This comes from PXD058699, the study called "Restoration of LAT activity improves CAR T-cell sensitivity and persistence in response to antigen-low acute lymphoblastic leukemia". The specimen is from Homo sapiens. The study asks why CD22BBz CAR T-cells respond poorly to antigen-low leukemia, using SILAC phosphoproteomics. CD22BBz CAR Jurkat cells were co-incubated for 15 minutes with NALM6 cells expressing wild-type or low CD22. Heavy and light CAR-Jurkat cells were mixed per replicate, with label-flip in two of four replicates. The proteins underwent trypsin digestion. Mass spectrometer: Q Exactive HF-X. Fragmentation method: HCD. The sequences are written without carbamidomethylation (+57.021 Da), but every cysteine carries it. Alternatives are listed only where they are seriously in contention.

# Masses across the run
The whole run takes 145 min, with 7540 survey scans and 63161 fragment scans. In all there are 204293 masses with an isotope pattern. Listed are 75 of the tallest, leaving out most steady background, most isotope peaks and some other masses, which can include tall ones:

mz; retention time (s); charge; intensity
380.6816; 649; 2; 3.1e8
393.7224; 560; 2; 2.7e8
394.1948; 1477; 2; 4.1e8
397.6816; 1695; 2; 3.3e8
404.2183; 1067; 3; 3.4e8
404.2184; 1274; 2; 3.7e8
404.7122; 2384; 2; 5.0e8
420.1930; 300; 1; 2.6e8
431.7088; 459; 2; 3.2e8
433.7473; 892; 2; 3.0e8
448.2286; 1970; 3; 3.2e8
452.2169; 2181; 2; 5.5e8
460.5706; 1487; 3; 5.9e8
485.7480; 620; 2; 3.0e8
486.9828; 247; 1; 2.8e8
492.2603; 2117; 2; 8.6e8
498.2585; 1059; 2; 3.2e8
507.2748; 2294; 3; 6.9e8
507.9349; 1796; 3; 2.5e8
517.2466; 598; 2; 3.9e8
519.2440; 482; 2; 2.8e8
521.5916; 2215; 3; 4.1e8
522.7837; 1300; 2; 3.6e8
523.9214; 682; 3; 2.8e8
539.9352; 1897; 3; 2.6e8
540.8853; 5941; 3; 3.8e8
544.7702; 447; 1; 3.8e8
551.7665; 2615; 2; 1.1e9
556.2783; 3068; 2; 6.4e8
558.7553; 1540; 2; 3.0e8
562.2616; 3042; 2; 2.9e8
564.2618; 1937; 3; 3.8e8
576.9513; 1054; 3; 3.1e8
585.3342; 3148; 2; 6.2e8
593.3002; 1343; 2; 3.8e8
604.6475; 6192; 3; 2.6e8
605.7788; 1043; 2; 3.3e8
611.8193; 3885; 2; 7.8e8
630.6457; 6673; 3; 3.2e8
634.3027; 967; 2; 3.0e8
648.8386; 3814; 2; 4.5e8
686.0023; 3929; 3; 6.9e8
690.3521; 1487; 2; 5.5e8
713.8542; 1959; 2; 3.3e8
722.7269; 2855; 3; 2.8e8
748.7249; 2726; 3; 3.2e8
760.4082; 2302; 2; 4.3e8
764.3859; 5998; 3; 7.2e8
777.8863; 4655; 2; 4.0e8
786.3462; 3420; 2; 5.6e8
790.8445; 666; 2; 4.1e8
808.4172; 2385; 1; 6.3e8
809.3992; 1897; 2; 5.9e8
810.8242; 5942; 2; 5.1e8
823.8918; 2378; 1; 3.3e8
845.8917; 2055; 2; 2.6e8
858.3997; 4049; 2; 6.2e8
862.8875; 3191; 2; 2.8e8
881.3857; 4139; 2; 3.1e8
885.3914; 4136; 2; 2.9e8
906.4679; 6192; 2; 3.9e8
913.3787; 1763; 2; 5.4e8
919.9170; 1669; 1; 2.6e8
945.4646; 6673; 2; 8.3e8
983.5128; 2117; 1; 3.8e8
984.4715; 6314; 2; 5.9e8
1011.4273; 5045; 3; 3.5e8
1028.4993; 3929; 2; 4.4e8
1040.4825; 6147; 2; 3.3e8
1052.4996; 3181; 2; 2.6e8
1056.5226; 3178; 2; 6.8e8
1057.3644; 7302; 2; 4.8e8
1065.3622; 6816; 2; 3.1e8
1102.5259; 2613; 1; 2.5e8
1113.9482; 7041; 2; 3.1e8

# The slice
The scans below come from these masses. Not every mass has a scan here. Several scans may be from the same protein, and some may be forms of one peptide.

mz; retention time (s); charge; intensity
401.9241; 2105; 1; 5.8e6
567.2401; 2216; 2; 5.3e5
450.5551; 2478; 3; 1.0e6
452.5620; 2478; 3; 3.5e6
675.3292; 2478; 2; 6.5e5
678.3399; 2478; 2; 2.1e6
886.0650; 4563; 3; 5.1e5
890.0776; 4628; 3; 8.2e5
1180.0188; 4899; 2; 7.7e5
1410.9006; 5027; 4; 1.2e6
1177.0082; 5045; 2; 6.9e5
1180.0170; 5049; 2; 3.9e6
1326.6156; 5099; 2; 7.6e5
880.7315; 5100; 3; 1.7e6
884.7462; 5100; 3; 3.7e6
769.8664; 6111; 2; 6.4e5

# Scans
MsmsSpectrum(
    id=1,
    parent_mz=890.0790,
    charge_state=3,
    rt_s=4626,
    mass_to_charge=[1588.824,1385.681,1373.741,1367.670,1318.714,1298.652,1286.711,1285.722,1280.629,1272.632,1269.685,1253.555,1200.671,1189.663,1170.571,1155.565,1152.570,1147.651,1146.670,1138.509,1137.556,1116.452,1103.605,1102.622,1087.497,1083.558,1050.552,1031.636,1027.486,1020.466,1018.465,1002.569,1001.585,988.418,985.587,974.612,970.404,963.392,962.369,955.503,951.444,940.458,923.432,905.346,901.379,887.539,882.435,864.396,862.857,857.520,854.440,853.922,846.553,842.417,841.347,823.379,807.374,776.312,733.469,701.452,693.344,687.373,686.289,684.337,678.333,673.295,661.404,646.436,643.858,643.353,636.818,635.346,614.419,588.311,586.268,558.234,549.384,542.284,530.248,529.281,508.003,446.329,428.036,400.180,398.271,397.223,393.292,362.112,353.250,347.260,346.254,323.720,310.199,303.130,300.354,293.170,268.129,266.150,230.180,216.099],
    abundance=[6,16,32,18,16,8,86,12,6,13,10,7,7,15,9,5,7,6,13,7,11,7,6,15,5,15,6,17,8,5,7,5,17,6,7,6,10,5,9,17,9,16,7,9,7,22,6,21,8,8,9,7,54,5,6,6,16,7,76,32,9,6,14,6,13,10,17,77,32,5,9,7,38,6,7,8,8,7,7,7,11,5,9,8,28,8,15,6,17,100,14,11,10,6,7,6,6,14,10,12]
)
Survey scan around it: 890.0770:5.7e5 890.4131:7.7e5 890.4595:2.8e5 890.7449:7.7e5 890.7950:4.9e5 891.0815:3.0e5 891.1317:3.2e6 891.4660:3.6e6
Top hit: FR(+6.02)S(+79.97)PSDEGPGSM(+15.99)GDDGQLSPGVLVR(+6.02) (0.70); alternatively FR(+6.02)SPS(+79.97)DEGPGSM(+15.99)GDDGQLSPGVLVR(+6.02) (0.30)
Identified fragments, taking the likeliest candidate: b2-NH3 (293.170); b2 (310.199); y6²⁺ (323.720); y3 (393.292); y5 (549.384); y6 (646.436); b6-H3PO4 (678.333); y7 (733.469); b6 (776.312); b7-H3PO4 (807.374); y8 (846.553); y17²⁺ (853.922); b17-H3PO4²⁺ (862.857); b8-H3PO4 (864.396); y18²⁺ (882.435); b7 (905.346); b8 (962.369); y9 (974.612); b10-H3PO4 (1018.465); y10 (1031.636); y22-H2O²⁺ (1087.497); b10 (1116.452); y11 (1146.670); y13 (1318.714)

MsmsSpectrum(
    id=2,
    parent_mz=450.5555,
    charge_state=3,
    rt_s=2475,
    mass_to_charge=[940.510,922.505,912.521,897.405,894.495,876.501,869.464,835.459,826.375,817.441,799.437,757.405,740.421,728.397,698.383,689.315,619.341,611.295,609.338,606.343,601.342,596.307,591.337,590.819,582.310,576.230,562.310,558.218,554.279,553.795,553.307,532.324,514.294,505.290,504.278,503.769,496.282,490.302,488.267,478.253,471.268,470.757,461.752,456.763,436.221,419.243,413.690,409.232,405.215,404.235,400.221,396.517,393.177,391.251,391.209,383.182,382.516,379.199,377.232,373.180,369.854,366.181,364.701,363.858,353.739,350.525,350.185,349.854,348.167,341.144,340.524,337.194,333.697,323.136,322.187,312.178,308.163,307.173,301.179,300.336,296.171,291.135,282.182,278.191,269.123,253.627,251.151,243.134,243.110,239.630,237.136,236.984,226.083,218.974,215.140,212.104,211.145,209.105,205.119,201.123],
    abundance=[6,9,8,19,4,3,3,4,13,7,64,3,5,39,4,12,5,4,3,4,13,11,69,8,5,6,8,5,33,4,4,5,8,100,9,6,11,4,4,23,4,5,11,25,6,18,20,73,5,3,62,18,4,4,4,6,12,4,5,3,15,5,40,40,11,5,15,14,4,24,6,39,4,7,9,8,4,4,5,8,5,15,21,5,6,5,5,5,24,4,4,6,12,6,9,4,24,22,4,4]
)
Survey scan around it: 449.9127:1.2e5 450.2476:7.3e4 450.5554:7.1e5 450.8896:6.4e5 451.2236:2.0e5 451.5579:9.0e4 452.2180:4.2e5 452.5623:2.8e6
Top hit: AGNPIAHIS(+79.97)PHR (0.99)
Identified fragments: y3²⁺ (205.119); internal AH (209.105); internal PI (211.145); internal NP (212.104); b3-NH3 (226.083); y4-H3PO4²⁺ (239.630); b3 (243.110); internal HI (251.151); internal GNP (269.123); internal PIA (282.182); y5-H3PO4²⁺ (296.171); y2 (312.178); internal IAH (322.187); b4-NH3 (323.136); y6-H3PO4²⁺ (364.701); y9³⁺ (369.854); b8-NH3²⁺ (379.199); y7-H3PO4²⁺ (400.221); y3 (409.232); y6²⁺ (413.690); internal PIAH (419.243); b5-NH3 (436.221); y8-H3PO4²⁺ (456.763); b10-H3PO4²⁺ (470.757); y4-H3PO4 (478.253); y9-H3PO4²⁺ (505.290); internal PIAHI (532.324); y9²⁺ (554.279); y4-H2O (558.218); y10-H3PO4²⁺ (562.310); y4 (576.230); y11-H3PO4²⁺ (590.819); y5-H3PO4 (591.337); y10²⁺ (611.295); y5 (689.315); y6-H3PO4 (728.397); b8-NH3 (757.405); y7-H3PO4 (799.437); y6 (826.375); y7 (897.405); y8-H3PO4 (912.521); b10-H3PO4 (940.510)

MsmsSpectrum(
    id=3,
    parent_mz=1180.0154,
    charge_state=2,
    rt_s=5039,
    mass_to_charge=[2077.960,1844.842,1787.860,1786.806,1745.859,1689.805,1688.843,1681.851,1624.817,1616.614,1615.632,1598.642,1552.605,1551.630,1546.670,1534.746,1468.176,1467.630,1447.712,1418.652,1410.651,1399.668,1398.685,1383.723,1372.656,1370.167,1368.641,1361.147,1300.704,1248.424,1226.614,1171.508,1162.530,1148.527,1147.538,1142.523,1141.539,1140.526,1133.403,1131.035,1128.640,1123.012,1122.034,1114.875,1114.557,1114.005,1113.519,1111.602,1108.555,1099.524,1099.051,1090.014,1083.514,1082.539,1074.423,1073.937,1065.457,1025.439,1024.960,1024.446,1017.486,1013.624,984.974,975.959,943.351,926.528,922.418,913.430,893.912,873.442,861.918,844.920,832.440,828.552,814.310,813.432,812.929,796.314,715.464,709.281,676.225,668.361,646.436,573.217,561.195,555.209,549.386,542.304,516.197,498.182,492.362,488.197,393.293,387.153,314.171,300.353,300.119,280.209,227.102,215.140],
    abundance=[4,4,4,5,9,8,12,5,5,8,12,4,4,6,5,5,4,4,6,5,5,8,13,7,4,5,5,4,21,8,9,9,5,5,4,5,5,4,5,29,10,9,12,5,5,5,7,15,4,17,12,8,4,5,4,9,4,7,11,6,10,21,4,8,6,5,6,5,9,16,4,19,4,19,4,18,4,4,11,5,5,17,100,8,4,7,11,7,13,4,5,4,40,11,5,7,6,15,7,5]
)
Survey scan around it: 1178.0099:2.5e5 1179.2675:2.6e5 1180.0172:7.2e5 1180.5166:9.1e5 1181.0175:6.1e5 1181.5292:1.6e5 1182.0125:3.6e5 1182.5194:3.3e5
Top hit: SPSDEGPGSM(+15.99)GDDGQLS(+79.97)PGVLVR(+6.02) (0.99)
Identified fragments: y2 (280.209); internal PSD (300.119); b4 (387.153); y3 (393.293); a5 (488.197); y4 (492.362); b5-H2O (498.182); b5 (516.197); y5 (549.386); b6-H2O (555.209); b6 (573.217); y6 (646.436); b8-H2O (709.281); y7-H3PO4 (715.464); b9-H2O (796.314); y7 (813.432); b9 (814.310); y8-H3PO4 (828.552); y17-H3PO4²⁺ (844.920); y17-CH4SO²⁺ (861.918); y18-H3PO4²⁺ (873.442); y17²⁺ (893.912); y18-H2O²⁺ (913.430); y18²⁺ (922.418); y8 (926.528); b10-H2O (943.351); y10-H3PO4 (1013.624); y10 (1111.602); y11-H3PO4 (1128.640); precursor-H3PO4²⁺ (1131.035); b12 (1133.403); precursor-NH3²⁺ (1171.508); y11 (1226.614); b13 (1248.424); y13-H3PO4 (1300.704); y13 (1398.685); y14-H3PO4 (1447.712); y15-H3PO4 (1534.746); b17-H3PO4 (1615.632); y17-H3PO4 (1688.843); y18-H3PO4 (1745.859); y17 (1786.806)

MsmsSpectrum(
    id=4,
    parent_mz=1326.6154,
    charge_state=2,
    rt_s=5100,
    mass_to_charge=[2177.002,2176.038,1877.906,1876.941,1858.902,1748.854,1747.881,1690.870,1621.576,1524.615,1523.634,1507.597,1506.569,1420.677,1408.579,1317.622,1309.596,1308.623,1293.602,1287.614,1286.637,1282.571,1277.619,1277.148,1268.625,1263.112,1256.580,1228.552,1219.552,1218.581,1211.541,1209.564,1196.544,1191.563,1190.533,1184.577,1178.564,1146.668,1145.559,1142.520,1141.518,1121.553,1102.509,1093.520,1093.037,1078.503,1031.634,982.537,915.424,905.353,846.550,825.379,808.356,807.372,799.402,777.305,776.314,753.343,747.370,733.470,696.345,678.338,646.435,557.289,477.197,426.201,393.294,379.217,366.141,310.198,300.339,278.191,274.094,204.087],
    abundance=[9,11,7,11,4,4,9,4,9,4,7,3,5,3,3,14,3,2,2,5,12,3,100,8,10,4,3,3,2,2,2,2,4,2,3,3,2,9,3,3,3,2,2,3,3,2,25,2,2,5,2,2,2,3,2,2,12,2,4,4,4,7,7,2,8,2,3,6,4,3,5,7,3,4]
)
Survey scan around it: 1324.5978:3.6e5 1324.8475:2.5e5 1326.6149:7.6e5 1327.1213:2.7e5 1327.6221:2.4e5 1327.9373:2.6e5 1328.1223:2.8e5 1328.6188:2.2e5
Top hit: FR(+6.02)S(+79.97)PSDEGPGSMGDDGQLSPGVLVR(+6.02) (0.90)
Identified fragments: b2 (310.198); b3-H3PO4 (379.217); y3 (393.294); b3 (477.197); y6 (646.435); b6-H3PO4 (678.338); y7 (733.470); b6 (776.314); b7-H3PO4 (807.372); y8 (846.550); b7 (905.353); y10 (1031.634); y11 (1146.668); precursor-H3PO4²⁺ (1277.619); precursor-H2O²⁺ (1317.622); b14-H3PO4 (1408.579); b14 (1506.569); b15-H3PO4 (1523.634); y17 (1690.870); y18 (1747.881); y19-H2O (1858.902); y19 (1876.941); y22 (2176.038)

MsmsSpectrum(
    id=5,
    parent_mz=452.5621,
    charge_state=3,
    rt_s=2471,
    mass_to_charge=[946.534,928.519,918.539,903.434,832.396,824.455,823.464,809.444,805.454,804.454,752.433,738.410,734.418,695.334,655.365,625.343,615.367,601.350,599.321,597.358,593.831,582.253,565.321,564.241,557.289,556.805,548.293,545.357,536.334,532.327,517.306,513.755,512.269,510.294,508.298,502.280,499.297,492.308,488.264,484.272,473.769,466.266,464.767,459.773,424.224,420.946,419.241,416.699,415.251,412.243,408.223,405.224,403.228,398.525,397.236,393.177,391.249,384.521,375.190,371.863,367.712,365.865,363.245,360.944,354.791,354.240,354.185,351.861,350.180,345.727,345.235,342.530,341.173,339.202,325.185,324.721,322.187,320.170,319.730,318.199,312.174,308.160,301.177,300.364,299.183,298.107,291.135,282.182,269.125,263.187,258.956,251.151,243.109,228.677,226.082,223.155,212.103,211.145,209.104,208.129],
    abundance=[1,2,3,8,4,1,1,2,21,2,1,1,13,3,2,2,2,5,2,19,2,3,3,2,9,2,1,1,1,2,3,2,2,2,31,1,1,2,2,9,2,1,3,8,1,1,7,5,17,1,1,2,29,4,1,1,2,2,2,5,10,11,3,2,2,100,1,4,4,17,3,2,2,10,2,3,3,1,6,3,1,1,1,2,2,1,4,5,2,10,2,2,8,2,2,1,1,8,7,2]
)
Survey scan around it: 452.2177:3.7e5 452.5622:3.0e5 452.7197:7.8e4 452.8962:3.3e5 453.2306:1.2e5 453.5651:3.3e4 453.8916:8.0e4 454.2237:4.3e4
Compared with scan 2, the neutral mass is about 6.02 Da heavier. Shared peaks include that scan's b3. Shifted by that mass, divided by the ion's charge: that scan's y2 to 318.199, y3 to 415.251, y3²⁺ to 208.129, y4 to 582.253, y5 to 695.334.
Top hit: AGNPIAHIS(+79.97)PHR(+6.02) (0.99)
Identified fragments: y3²⁺ (208.129); internal AH (209.104); internal PI (211.145); internal NP (212.103); internal HI-CO (223.155); b3-NH3 (226.082); b3 (243.109); internal HI (251.151); internal GNP (269.125); internal PIA (282.182); y5-H3PO4²⁺ (299.183); y2-NH3 (301.177); y2 (318.199); internal IAH (322.187); internal NPI (325.185); y6-H3PO4²⁺ (367.712); y9³⁺ (371.863); y7-H3PO4²⁺ (403.228); y3 (415.251); y6²⁺ (416.699); internal PIAH (419.241); y8-H3PO4²⁺ (459.773); y4-H3PO4 (484.272); y9-H3PO4²⁺ (508.298); internal PIAHI (532.327); y9²⁺ (557.289); y4-H2O (564.241); y10-H3PO4²⁺ (565.321); y4 (582.253); y11-H3PO4²⁺ (593.831); y5-H3PO4 (597.358); y5 (695.334); y6-H3PO4 (734.418); y7-H3PO4 (805.454); y6 (832.396); y7 (903.434); y8-H3PO4 (918.539)

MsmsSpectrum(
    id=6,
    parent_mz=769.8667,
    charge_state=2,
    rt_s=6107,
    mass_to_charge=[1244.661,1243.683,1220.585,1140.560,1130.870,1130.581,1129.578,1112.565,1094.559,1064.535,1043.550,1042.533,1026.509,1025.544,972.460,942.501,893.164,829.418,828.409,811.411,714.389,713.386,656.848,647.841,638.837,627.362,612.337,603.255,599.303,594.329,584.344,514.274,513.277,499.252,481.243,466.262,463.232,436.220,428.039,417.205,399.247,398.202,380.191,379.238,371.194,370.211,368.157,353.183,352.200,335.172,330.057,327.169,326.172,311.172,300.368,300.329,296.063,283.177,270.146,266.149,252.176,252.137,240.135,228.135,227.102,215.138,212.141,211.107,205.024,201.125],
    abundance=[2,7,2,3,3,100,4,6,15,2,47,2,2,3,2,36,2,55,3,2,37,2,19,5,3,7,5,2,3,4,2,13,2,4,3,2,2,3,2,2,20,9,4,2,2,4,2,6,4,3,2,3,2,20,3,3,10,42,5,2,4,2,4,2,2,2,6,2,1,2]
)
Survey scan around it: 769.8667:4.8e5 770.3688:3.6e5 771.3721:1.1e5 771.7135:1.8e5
Top hit: AGS(+79.97)ISTLDSLDFAR(+6.02) (0.99)
Identified fragments: internal IS (201.125); internal TL (215.138); y2 (252.176); b3 (296.063); b4-H3PO4 (311.172); b5-H3PO4 (398.202); y3 (399.247); b6-H3PO4 (499.252); y9-H2O²⁺ (513.277); y4 (514.274); b7-H3PO4 (612.337); y5 (627.362); y12-H3PO4²⁺ (656.848); y6 (714.389); y7-H2O (811.411); y7 (829.418); y8 (942.501); y9-H2O (1025.544); y9 (1043.550); y10-H2O (1112.565); y10 (1130.581)

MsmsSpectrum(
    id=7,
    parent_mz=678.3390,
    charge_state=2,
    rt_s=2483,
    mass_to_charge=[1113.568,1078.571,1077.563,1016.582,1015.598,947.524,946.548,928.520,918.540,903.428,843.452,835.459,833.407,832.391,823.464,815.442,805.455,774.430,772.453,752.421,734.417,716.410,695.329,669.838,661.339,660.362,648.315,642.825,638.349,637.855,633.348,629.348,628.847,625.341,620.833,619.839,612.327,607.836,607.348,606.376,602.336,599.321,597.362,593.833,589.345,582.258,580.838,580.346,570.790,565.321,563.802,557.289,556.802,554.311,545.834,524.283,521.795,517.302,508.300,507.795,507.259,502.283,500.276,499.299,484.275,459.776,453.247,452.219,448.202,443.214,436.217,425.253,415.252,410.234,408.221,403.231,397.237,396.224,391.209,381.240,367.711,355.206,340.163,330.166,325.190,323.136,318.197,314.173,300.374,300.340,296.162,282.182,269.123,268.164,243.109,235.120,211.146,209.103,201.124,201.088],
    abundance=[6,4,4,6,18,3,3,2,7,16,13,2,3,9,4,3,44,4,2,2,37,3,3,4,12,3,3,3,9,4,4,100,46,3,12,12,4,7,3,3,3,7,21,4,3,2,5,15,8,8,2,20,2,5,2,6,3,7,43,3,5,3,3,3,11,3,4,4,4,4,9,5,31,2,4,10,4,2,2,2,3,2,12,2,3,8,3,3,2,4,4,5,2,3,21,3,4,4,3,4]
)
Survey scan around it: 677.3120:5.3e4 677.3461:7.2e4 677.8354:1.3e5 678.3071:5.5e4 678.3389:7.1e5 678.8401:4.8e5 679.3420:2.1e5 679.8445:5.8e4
Same neutral mass as scan 5, in a different charge state and at about the same time. Recurring here: that scan's b3, y2, y3, y4, y5, y6, y7 and y9²⁺.
Top hit: AGNPIAHIS(+79.97)PHR(+6.02) (0.99)
Identified fragments: internal AH (209.103); internal PI (211.146); internal PH (235.120); b3 (243.109); internal GNP (269.123); internal PIA (282.182); y2 (318.197); b4-NH3 (323.136); internal NPI (325.190); b4 (340.163); y6-H3PO4²⁺ (367.711); internal NPIA (396.224); y7-H3PO4²⁺ (403.231); y3 (415.252); a5 (425.253); b5-NH3 (436.217); y7-H2O²⁺ (443.214); y7²⁺ (452.219); b5 (453.247); y8-H3PO4²⁺ (459.776); y4-H3PO4 (484.275); b6-NH3 (507.259); y9-H3PO4²⁺ (508.300); b6 (524.283); y9²⁺ (557.289); y10-H3PO4²⁺ (565.321); y4 (582.258); y11-H3PO4²⁺ (593.833); y5-H3PO4 (597.362); precursor-H3PO4²⁺ (629.348); a7 (633.348); y11²⁺ (642.825); b7 (661.339); y5 (695.329); y6-H3PO4 (734.417); b8 (774.430); y7-H3PO4 (805.455); y6 (832.391); b9-H3PO4 (843.452); y7 (903.428); y8-H3PO4 (918.540); y9-H3PO4 (1015.598); b11-H3PO4 (1077.563); b11-H3PO4 13C (1078.571); y9 (1113.568)

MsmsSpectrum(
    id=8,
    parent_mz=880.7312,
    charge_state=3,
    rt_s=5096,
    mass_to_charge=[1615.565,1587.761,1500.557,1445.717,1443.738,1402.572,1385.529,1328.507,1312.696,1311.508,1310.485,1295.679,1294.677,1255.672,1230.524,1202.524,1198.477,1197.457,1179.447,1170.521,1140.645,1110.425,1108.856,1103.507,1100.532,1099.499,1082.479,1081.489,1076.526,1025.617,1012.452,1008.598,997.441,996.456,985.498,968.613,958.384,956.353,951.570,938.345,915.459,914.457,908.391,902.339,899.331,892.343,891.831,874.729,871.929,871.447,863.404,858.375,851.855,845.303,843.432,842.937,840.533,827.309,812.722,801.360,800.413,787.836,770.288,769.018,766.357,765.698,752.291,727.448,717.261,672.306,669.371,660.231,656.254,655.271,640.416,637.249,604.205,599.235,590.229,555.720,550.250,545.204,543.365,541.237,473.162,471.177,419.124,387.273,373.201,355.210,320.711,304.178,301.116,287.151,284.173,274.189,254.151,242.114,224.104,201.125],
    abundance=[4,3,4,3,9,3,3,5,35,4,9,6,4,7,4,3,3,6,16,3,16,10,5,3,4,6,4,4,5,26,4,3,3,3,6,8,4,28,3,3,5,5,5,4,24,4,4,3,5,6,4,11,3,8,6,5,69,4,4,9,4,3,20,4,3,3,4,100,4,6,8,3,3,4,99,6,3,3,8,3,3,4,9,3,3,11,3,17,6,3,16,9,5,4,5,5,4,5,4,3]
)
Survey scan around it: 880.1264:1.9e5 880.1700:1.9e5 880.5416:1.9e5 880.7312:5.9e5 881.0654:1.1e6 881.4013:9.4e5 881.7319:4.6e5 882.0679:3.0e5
Top hit: FRS(+79.97)PSDEGPGSMGDDGQLSPGVLVR (0.99)
Identified fragments: internal LS (201.125); internal PGS-H2O (224.104); internal PGS (242.114); internal PGV (254.151); y2 (274.189); b2-NH3 (287.151); internal DGQ (301.116); b2 (304.178); y6²⁺ (320.711); b3-H3PO4 (373.201); y3 (387.273); internal MGDD (419.124); b3 (471.177); y5 (543.365); internal PGSMGD (545.204); b11-H3PO4²⁺ (550.250); b10²⁺ (555.720); b11-H2O²⁺ (590.229); b11²⁺ (599.235); b5-H2O (637.249); y6 (640.416); b5 (655.271); b6-H3PO4 (672.306); y7 (727.448); b6-H2O (752.291); b6 (770.288); b7-H3PO4 (801.360); y8 (840.533); b17-H3PO4²⁺ (851.855); b8-H3PO4 (858.375); y18²⁺ (871.447); precursor-H2O³⁺ (874.729); b17-H2O²⁺ (891.831); b7 (899.331); b18-H3PO4²⁺ (908.391); b8-H2O (938.345); y9-NH3 (951.570); b8 (956.353); y10-NH3 (1008.598); b10-H3PO4 (1012.452); y10 (1025.617); b11-H3PO4 (1099.499); b10 (1110.425); y11 (1140.645); b11-H2O (1179.447); b11 (1197.457); b12-H3PO4 (1230.524); y12 (1255.672); y13-H2O (1294.677); y13-NH3 (1295.679); b12-H2O (1310.485); y13 (1312.696); b12 (1328.507); b13 (1385.529); b14-H3PO4 (1402.572); y14 (1443.738); b14 (1500.557); b15 (1615.565)

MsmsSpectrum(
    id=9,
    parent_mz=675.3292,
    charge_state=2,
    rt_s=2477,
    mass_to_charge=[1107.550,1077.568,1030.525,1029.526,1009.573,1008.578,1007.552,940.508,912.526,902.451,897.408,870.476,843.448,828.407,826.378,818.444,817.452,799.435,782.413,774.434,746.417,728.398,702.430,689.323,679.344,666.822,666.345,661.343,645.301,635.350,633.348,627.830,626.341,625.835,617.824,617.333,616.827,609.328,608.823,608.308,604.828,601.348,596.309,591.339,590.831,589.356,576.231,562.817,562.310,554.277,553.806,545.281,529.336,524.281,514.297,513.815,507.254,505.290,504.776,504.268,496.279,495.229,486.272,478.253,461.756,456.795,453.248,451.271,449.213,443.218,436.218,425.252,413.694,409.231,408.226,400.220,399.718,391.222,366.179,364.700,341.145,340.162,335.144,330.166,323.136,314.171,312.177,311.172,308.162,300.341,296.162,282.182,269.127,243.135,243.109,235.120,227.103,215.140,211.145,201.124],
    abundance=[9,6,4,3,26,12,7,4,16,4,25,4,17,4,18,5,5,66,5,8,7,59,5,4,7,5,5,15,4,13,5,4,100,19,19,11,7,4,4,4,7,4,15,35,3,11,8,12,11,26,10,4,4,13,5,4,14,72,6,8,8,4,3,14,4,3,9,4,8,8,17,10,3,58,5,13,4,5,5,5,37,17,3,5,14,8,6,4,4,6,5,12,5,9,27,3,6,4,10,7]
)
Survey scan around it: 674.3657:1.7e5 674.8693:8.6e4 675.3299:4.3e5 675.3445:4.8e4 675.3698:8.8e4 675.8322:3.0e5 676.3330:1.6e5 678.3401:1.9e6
Same neutral mass as scan 2, at another charge and at about the same time. Shared peaks include scan 2's y2, y3, y4, y5, y6, y6²⁺, y7 and y9²⁺.
Top hit: AGNPIAHIS(+79.97)PHR (0.99)
Identified fragments: internal PI (211.145); internal PH (235.120); b3 (243.109); internal GNP (269.127); internal PIA (282.182); y2 (312.177); b4-NH3 (323.136); b4 (340.162); y6-H3PO4²⁺ (364.700); y3-H2O (391.222); y7-H3PO4²⁺ (400.220); y3 (409.231); y6²⁺ (413.694); a5 (425.252); b5-NH3 (436.218); y7²⁺ (449.213); b5 (453.248); y4-H3PO4 (478.253); y9-H3PO4²⁺ (505.290); b6-NH3 (507.254); b6 (524.281); y9-H2O²⁺ (545.281); y9²⁺ (554.277); y10-H3PO4²⁺ (562.310); y10-H3PO4²⁺ 13C (562.817); y4 (576.231); y11-H3PO4²⁺ (590.831); y5-H3PO4 (591.339); precursor-H3PO4²⁺ (626.341); a7 (633.348); b7 (661.343); precursor-NH3²⁺ (666.822); y5 (689.323); y6-H3PO4 (728.398); b8 (774.434); y7-H3PO4 (799.435); y6 (826.378); b9-H3PO4 (843.448); y7 (897.408); y8-H3PO4 (912.526); b10-H3PO4 (940.508); y9-H3PO4 (1009.573); b11-H3PO4 (1077.568); y9 (1107.550)

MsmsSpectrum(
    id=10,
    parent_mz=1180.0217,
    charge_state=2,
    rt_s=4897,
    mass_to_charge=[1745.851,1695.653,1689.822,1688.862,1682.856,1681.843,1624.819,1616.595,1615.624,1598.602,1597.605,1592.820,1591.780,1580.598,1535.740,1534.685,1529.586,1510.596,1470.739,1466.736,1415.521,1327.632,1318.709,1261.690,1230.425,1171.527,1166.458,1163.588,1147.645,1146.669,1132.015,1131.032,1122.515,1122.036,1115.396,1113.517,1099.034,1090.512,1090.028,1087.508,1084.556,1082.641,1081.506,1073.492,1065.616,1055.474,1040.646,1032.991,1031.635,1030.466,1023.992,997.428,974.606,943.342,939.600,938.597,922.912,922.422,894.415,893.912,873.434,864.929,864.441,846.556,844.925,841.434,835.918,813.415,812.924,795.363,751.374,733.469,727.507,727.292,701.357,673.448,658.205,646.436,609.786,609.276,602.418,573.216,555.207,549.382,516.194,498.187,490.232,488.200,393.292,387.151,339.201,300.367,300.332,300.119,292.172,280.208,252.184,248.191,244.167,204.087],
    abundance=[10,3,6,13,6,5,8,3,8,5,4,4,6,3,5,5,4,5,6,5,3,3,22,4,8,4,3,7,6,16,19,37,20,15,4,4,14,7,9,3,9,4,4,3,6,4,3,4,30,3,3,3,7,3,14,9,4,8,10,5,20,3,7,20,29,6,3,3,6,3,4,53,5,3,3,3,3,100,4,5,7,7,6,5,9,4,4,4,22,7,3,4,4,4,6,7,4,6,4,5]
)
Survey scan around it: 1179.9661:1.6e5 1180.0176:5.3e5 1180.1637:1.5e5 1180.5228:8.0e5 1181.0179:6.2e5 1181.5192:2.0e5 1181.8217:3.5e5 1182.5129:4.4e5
Same precursor as scan 3, but 2 min earlier. A modification may sit on another residue here, which would move the fragments between the two sites. Recurring here: that scan's b5, b6, y2, y3, y5, y6, y17²⁺ and y18²⁺.
Top hit: SPSDEGPGS(+79.97)M(+15.99)GDDGQLSPGVLVR(+6.02) (0.98)
Identified fragments: y2 (280.208); internal PSD (300.119); b4 (387.151); y3 (393.292); a5 (488.200); b5-H2O (498.187); b5 (516.194); y5 (549.382); b6-H2O (555.207); b6 (573.216); y6 (646.436); b8 (727.292); y7 (733.469); y17-H3PO4²⁺ (844.925); y8 (846.556); y18-H3PO4²⁺ (873.434); y17²⁺ (893.912); y17²⁺ 13C (894.415); y18²⁺ (922.422); b10-H3PO4 (943.342); y9 (974.606); y10 (1031.635); y22-H3PO4²⁺ (1087.508); b12-H3PO4 (1115.396); precursor-H3PO4²⁺ (1131.032); y11 (1146.669); b13-H3PO4 (1230.425); y12 (1261.690); y13 (1318.709); y16-H3PO4 (1591.780); b17-H3PO4 (1615.624); y18-H3PO4 (1745.851)

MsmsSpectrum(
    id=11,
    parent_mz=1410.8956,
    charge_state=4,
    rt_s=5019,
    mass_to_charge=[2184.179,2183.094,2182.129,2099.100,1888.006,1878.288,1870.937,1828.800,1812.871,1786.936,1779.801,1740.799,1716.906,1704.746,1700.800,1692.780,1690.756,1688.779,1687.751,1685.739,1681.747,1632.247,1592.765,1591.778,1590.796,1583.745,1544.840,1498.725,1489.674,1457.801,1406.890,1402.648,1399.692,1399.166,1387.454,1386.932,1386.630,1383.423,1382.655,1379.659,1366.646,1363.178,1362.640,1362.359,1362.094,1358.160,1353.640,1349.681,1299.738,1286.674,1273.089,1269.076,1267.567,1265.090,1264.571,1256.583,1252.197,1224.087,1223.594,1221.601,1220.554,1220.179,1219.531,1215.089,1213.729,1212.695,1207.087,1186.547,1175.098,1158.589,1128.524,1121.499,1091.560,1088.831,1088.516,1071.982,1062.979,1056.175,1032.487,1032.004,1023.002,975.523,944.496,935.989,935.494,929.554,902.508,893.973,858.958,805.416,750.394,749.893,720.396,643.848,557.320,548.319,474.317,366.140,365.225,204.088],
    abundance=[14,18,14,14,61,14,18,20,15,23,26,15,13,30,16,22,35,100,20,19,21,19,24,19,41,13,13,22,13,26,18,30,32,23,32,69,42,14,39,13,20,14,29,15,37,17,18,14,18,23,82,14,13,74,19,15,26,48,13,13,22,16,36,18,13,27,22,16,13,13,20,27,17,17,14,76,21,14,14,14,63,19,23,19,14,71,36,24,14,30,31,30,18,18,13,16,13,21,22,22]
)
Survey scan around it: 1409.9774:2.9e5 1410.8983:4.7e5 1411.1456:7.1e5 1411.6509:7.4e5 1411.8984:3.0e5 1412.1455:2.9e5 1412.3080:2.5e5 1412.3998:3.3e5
Top hit: unassigned

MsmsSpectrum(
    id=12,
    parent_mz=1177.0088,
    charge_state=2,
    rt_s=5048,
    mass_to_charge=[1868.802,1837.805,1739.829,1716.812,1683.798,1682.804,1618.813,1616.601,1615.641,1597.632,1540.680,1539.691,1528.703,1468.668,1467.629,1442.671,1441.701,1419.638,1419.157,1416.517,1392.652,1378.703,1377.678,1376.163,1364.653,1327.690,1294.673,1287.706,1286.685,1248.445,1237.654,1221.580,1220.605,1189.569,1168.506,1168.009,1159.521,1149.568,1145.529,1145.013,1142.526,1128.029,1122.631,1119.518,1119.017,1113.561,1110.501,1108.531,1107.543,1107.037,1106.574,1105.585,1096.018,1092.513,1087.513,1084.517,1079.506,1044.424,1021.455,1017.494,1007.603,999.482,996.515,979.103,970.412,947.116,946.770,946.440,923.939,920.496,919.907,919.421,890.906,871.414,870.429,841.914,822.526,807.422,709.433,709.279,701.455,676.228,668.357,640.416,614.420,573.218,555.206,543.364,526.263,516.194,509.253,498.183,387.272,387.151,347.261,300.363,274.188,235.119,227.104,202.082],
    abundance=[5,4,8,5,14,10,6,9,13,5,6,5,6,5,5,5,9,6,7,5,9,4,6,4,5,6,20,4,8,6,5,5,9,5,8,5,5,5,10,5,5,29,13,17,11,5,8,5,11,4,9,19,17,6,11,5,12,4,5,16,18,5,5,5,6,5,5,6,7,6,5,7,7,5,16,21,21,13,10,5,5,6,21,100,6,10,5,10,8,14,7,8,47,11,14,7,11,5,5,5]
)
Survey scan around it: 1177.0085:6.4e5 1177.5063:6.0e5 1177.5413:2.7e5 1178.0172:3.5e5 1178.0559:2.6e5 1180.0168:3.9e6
Compared with scan 3, the neutral mass is about 6.01 Da lighter. Shared peaks include that scan's b4, b5, b6 and b13. Shifted by that mass: that scan's y2 to 274.188, y3 to 387.272, y5 to 543.364, y6 to 640.416, y7 to 807.422.
Top hit: SPSDEGPGSM(+15.99)GDDGQLS(+79.97)PGVLVR (0.99)
Identified fragments: y2 (274.188); b4 (387.151); y3 (387.272); b5-H2O (498.183); b5 (516.194); y5 (543.364); b6-H2O (555.206); b6 (573.218); y6 (640.416); b8-H2O (709.279); y7-H3PO4 (709.433); y7 (807.422); y8-H3PO4 (822.526); y17-H3PO4²⁺ (841.914); y18-H3PO4²⁺ (870.429); y17²⁺ (890.906); y18²⁺ (919.421); y8 (920.496); y10-H3PO4 (1007.603); y22-H3PO4²⁺ (1084.517); y10 (1105.585); y11-H3PO4 (1122.631); precursor-H3PO4²⁺ (1128.029); precursor-CH4SO²⁺ (1145.013); precursor-H2O²⁺ (1168.009); precursor-NH3²⁺ (1168.506); y11 (1220.605); y12-H3PO4 (1237.654); b13 (1248.445); y13-H3PO4 (1294.673); y13 (1392.652); y14-H3PO4 (1441.701); y14 (1539.691); b17-H3PO4 (1615.641); y17-H3PO4 (1682.804); y17-H3PO4 13C (1683.798); y18-H3PO4 (1739.829); y18 (1837.805)

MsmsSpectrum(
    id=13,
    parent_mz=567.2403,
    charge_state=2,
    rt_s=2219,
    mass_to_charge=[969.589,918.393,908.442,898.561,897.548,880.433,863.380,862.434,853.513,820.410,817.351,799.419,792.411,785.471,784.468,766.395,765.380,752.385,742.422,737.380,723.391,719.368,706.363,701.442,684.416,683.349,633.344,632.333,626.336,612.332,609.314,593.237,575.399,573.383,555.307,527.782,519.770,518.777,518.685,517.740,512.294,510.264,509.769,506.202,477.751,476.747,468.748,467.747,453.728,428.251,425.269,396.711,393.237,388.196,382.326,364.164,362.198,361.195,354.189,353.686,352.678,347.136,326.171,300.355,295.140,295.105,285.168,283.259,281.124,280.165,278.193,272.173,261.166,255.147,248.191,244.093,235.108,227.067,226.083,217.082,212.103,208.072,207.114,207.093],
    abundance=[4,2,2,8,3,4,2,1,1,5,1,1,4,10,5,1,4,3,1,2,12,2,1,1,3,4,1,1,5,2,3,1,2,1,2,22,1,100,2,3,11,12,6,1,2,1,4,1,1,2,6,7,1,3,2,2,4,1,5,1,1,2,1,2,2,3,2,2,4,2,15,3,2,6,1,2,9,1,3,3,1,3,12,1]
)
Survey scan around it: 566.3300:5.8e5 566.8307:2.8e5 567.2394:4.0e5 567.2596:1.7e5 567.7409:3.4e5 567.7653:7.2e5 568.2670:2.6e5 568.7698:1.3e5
Top hit: ENS(+79.97)PNSFPR(+6.02) (0.99)
Identified fragments: b2-H2O (226.083); b2-NH3 (227.067); b2 (244.093); y2-NH3 (261.166); y2 (278.193); y6-NH3²⁺ (353.686); y6²⁺ (362.198); y7-H3PO4²⁺ (396.711); y8-H3PO4²⁺ (453.728); y4 (512.294); y5-NH3 (609.314); y5 (626.336); y6-NH3 (706.363); y6 (723.391); y7-H3PO4 (792.411)

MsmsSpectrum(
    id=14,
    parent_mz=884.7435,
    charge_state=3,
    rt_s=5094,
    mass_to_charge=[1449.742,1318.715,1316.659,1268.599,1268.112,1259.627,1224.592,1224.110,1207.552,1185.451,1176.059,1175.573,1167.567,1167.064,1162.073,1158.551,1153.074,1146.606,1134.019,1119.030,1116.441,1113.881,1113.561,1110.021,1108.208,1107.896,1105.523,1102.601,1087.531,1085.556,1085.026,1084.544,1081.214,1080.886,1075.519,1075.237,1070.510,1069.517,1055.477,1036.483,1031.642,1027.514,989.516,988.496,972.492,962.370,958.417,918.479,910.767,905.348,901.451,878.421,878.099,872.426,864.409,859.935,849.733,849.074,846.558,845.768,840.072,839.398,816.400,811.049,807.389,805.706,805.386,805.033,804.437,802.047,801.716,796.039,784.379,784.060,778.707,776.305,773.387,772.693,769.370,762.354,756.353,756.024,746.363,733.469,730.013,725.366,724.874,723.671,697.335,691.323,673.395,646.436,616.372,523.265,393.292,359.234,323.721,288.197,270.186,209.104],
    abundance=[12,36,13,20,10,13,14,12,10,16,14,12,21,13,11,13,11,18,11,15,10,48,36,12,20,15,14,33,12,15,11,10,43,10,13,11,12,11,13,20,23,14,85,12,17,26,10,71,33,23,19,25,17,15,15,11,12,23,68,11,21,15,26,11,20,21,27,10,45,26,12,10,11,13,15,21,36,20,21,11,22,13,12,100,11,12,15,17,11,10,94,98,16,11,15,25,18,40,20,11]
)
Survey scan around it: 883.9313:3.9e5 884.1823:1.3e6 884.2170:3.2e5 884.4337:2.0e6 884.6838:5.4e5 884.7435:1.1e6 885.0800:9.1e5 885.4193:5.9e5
Same neutral mass as scan 4, at another charge and at about the same time. The peaks in common include scan 4's b6, b7, y3, y6, y7, y8 and y10.
Top hit: FR(+6.02)S(+79.97)PSDEGPGSMGDDGQLSPGVLVR(+6.02) (0.75); alternatively FR(+6.02)SPS(+79.97)DEGPGSMGDDGQLSPGVLVR(+6.02) (0.15)
Identified fragments, taking the likeliest candidate: y6²⁺ (323.721); y3 (393.292); y6 (646.436); y14²⁺ (725.366); y7 (733.469); b6 (776.305); y8 (846.558); b8-H3PO4 (864.409); b7 (905.348); b8 (962.370); y10 (1031.642); b10 (1116.441); b11-H2O (1185.451); y13 (1318.715); y14 (1449.742)

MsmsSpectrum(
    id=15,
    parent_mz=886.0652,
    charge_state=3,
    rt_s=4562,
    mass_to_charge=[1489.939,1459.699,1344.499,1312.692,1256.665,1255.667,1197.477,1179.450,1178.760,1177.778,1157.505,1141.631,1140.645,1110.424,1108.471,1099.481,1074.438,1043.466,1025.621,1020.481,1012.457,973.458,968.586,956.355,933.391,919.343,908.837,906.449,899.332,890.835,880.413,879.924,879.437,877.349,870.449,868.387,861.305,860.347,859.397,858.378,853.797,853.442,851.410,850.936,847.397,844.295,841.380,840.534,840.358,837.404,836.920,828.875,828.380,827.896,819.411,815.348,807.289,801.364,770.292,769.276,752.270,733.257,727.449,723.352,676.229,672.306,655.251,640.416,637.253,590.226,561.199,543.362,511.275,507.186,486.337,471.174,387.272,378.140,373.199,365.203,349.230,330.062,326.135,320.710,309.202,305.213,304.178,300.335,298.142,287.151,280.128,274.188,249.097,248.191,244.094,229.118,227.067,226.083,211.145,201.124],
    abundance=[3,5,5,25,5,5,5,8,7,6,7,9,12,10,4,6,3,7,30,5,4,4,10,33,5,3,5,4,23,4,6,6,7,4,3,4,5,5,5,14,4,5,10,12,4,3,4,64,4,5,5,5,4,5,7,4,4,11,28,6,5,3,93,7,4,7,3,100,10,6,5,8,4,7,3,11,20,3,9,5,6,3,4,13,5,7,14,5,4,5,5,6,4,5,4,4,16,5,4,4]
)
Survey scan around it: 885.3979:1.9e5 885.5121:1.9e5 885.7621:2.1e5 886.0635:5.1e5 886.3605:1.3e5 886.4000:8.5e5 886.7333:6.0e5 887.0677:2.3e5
Compared with scan 8, this peptide measures about 16.00 Da heavier. Shared peaks include that scan's y6, y6²⁺, y7, y8, y10, y11, y12 and y13. Shifted by that mass, divided by the ion's charge: scan 8's b12 to 1344.499, y18²⁺ to 879.437.
Top hit: FRS(+79.97)PSDEGPGSM(+15.99)GDDGQLSPGVLVR (0.98)
Identified fragments: internal LS (201.124); y2 (274.188); b2-NH3 (287.151); b2 (304.178); y6²⁺ (320.710); b3-H3PO4 (373.199); y3 (387.272); b3 (471.174); y4 (486.337); y5 (543.362); internal PGSM(+15.99)GD (561.199); b11-H2O²⁺ (590.226); b5-H2O (637.253); y6 (640.416); b5 (655.251); b6-H3PO4 (672.306); y7 (727.449); b6-H2O (752.270); b6 (770.292); b7-H3PO4 (801.364); b15-H2O²⁺ (807.289); y8 (840.534); b8-H3PO4 (858.378); y18²⁺ (879.437); b7 (899.332); b17²⁺ (908.837); b8 (956.355); y9 (968.586); b10-H3PO4 (1012.457); y10 (1025.621); b11-H3PO4 (1099.481); b10 (1110.424); y11 (1140.645); b11-H2O (1179.450); b11 (1197.477); y12 (1255.667); y12 13C (1256.665); y13 (1312.692); b12 (1344.499)

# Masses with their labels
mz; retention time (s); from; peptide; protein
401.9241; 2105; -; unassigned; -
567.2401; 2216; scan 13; ENS(+79.97)PNSFPR(+6.02); RELCH
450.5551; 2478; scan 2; AGNPIAHIS(+79.97)PHR; MAP4K1
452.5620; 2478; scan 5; AGNPIAHIS(+79.97)PHR(+6.02); MAP4K1
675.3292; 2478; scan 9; AGNPIAHIS(+79.97)PHR; MAP4K1
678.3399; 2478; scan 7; AGNPIAHIS(+79.97)PHR(+6.02); MAP4K1
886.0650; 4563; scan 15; FRS(+79.97)PSDEGPGSM(+15.99)GDDGQLSPGVLVR; MAP4K1
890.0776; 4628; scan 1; FR(+6.02)S(+79.97)PSDEGPGSM(+15.99)GDDGQLSPGVLVR(+6.02) (site uncertain); MAP4K1
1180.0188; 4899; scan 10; SPSDEGPGS(+79.97)M(+15.99)GDDGQLSPGVLVR(+6.02); MAP4K1
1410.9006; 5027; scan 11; unassigned; -
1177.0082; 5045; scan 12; SPSDEGPGSM(+15.99)GDDGQLS(+79.97)PGVLVR; MAP4K1
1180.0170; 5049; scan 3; SPSDEGPGSM(+15.99)GDDGQLS(+79.97)PGVLVR(+6.02); MAP4K1
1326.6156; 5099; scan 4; FR(+6.02)S(+79.97)PSDEGPGSMGDDGQLSPGVLVR(+6.02); MAP4K1
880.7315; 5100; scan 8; FRS(+79.97)PSDEGPGSMGDDGQLSPGVLVR; MAP4K1
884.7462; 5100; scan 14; FR(+6.02)S(+79.97)PSDEGPGSMGDDGQLSPGVLVR(+6.02) (site uncertain); MAP4K1
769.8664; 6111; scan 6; AGS(+79.97)ISTLDSLDFAR(+6.02); RELCH

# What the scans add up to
- Scans 1, 2, 3, 4, 5, 7, 8, 9, 10, 12, 14 and 15: 3 peptides of Mitogen-activated protein kinase kinase kinase kinase 1 (MAP4K1, Q92918). These scans cover residues 403-427 and 578-589 of its 833 residues.
- Scans 6 and 13: 2 peptides of RAB11-binding protein RELCH (RELCH, Q9P260). These scans cover residues 178-191 and 451-459 of its 1216 residues.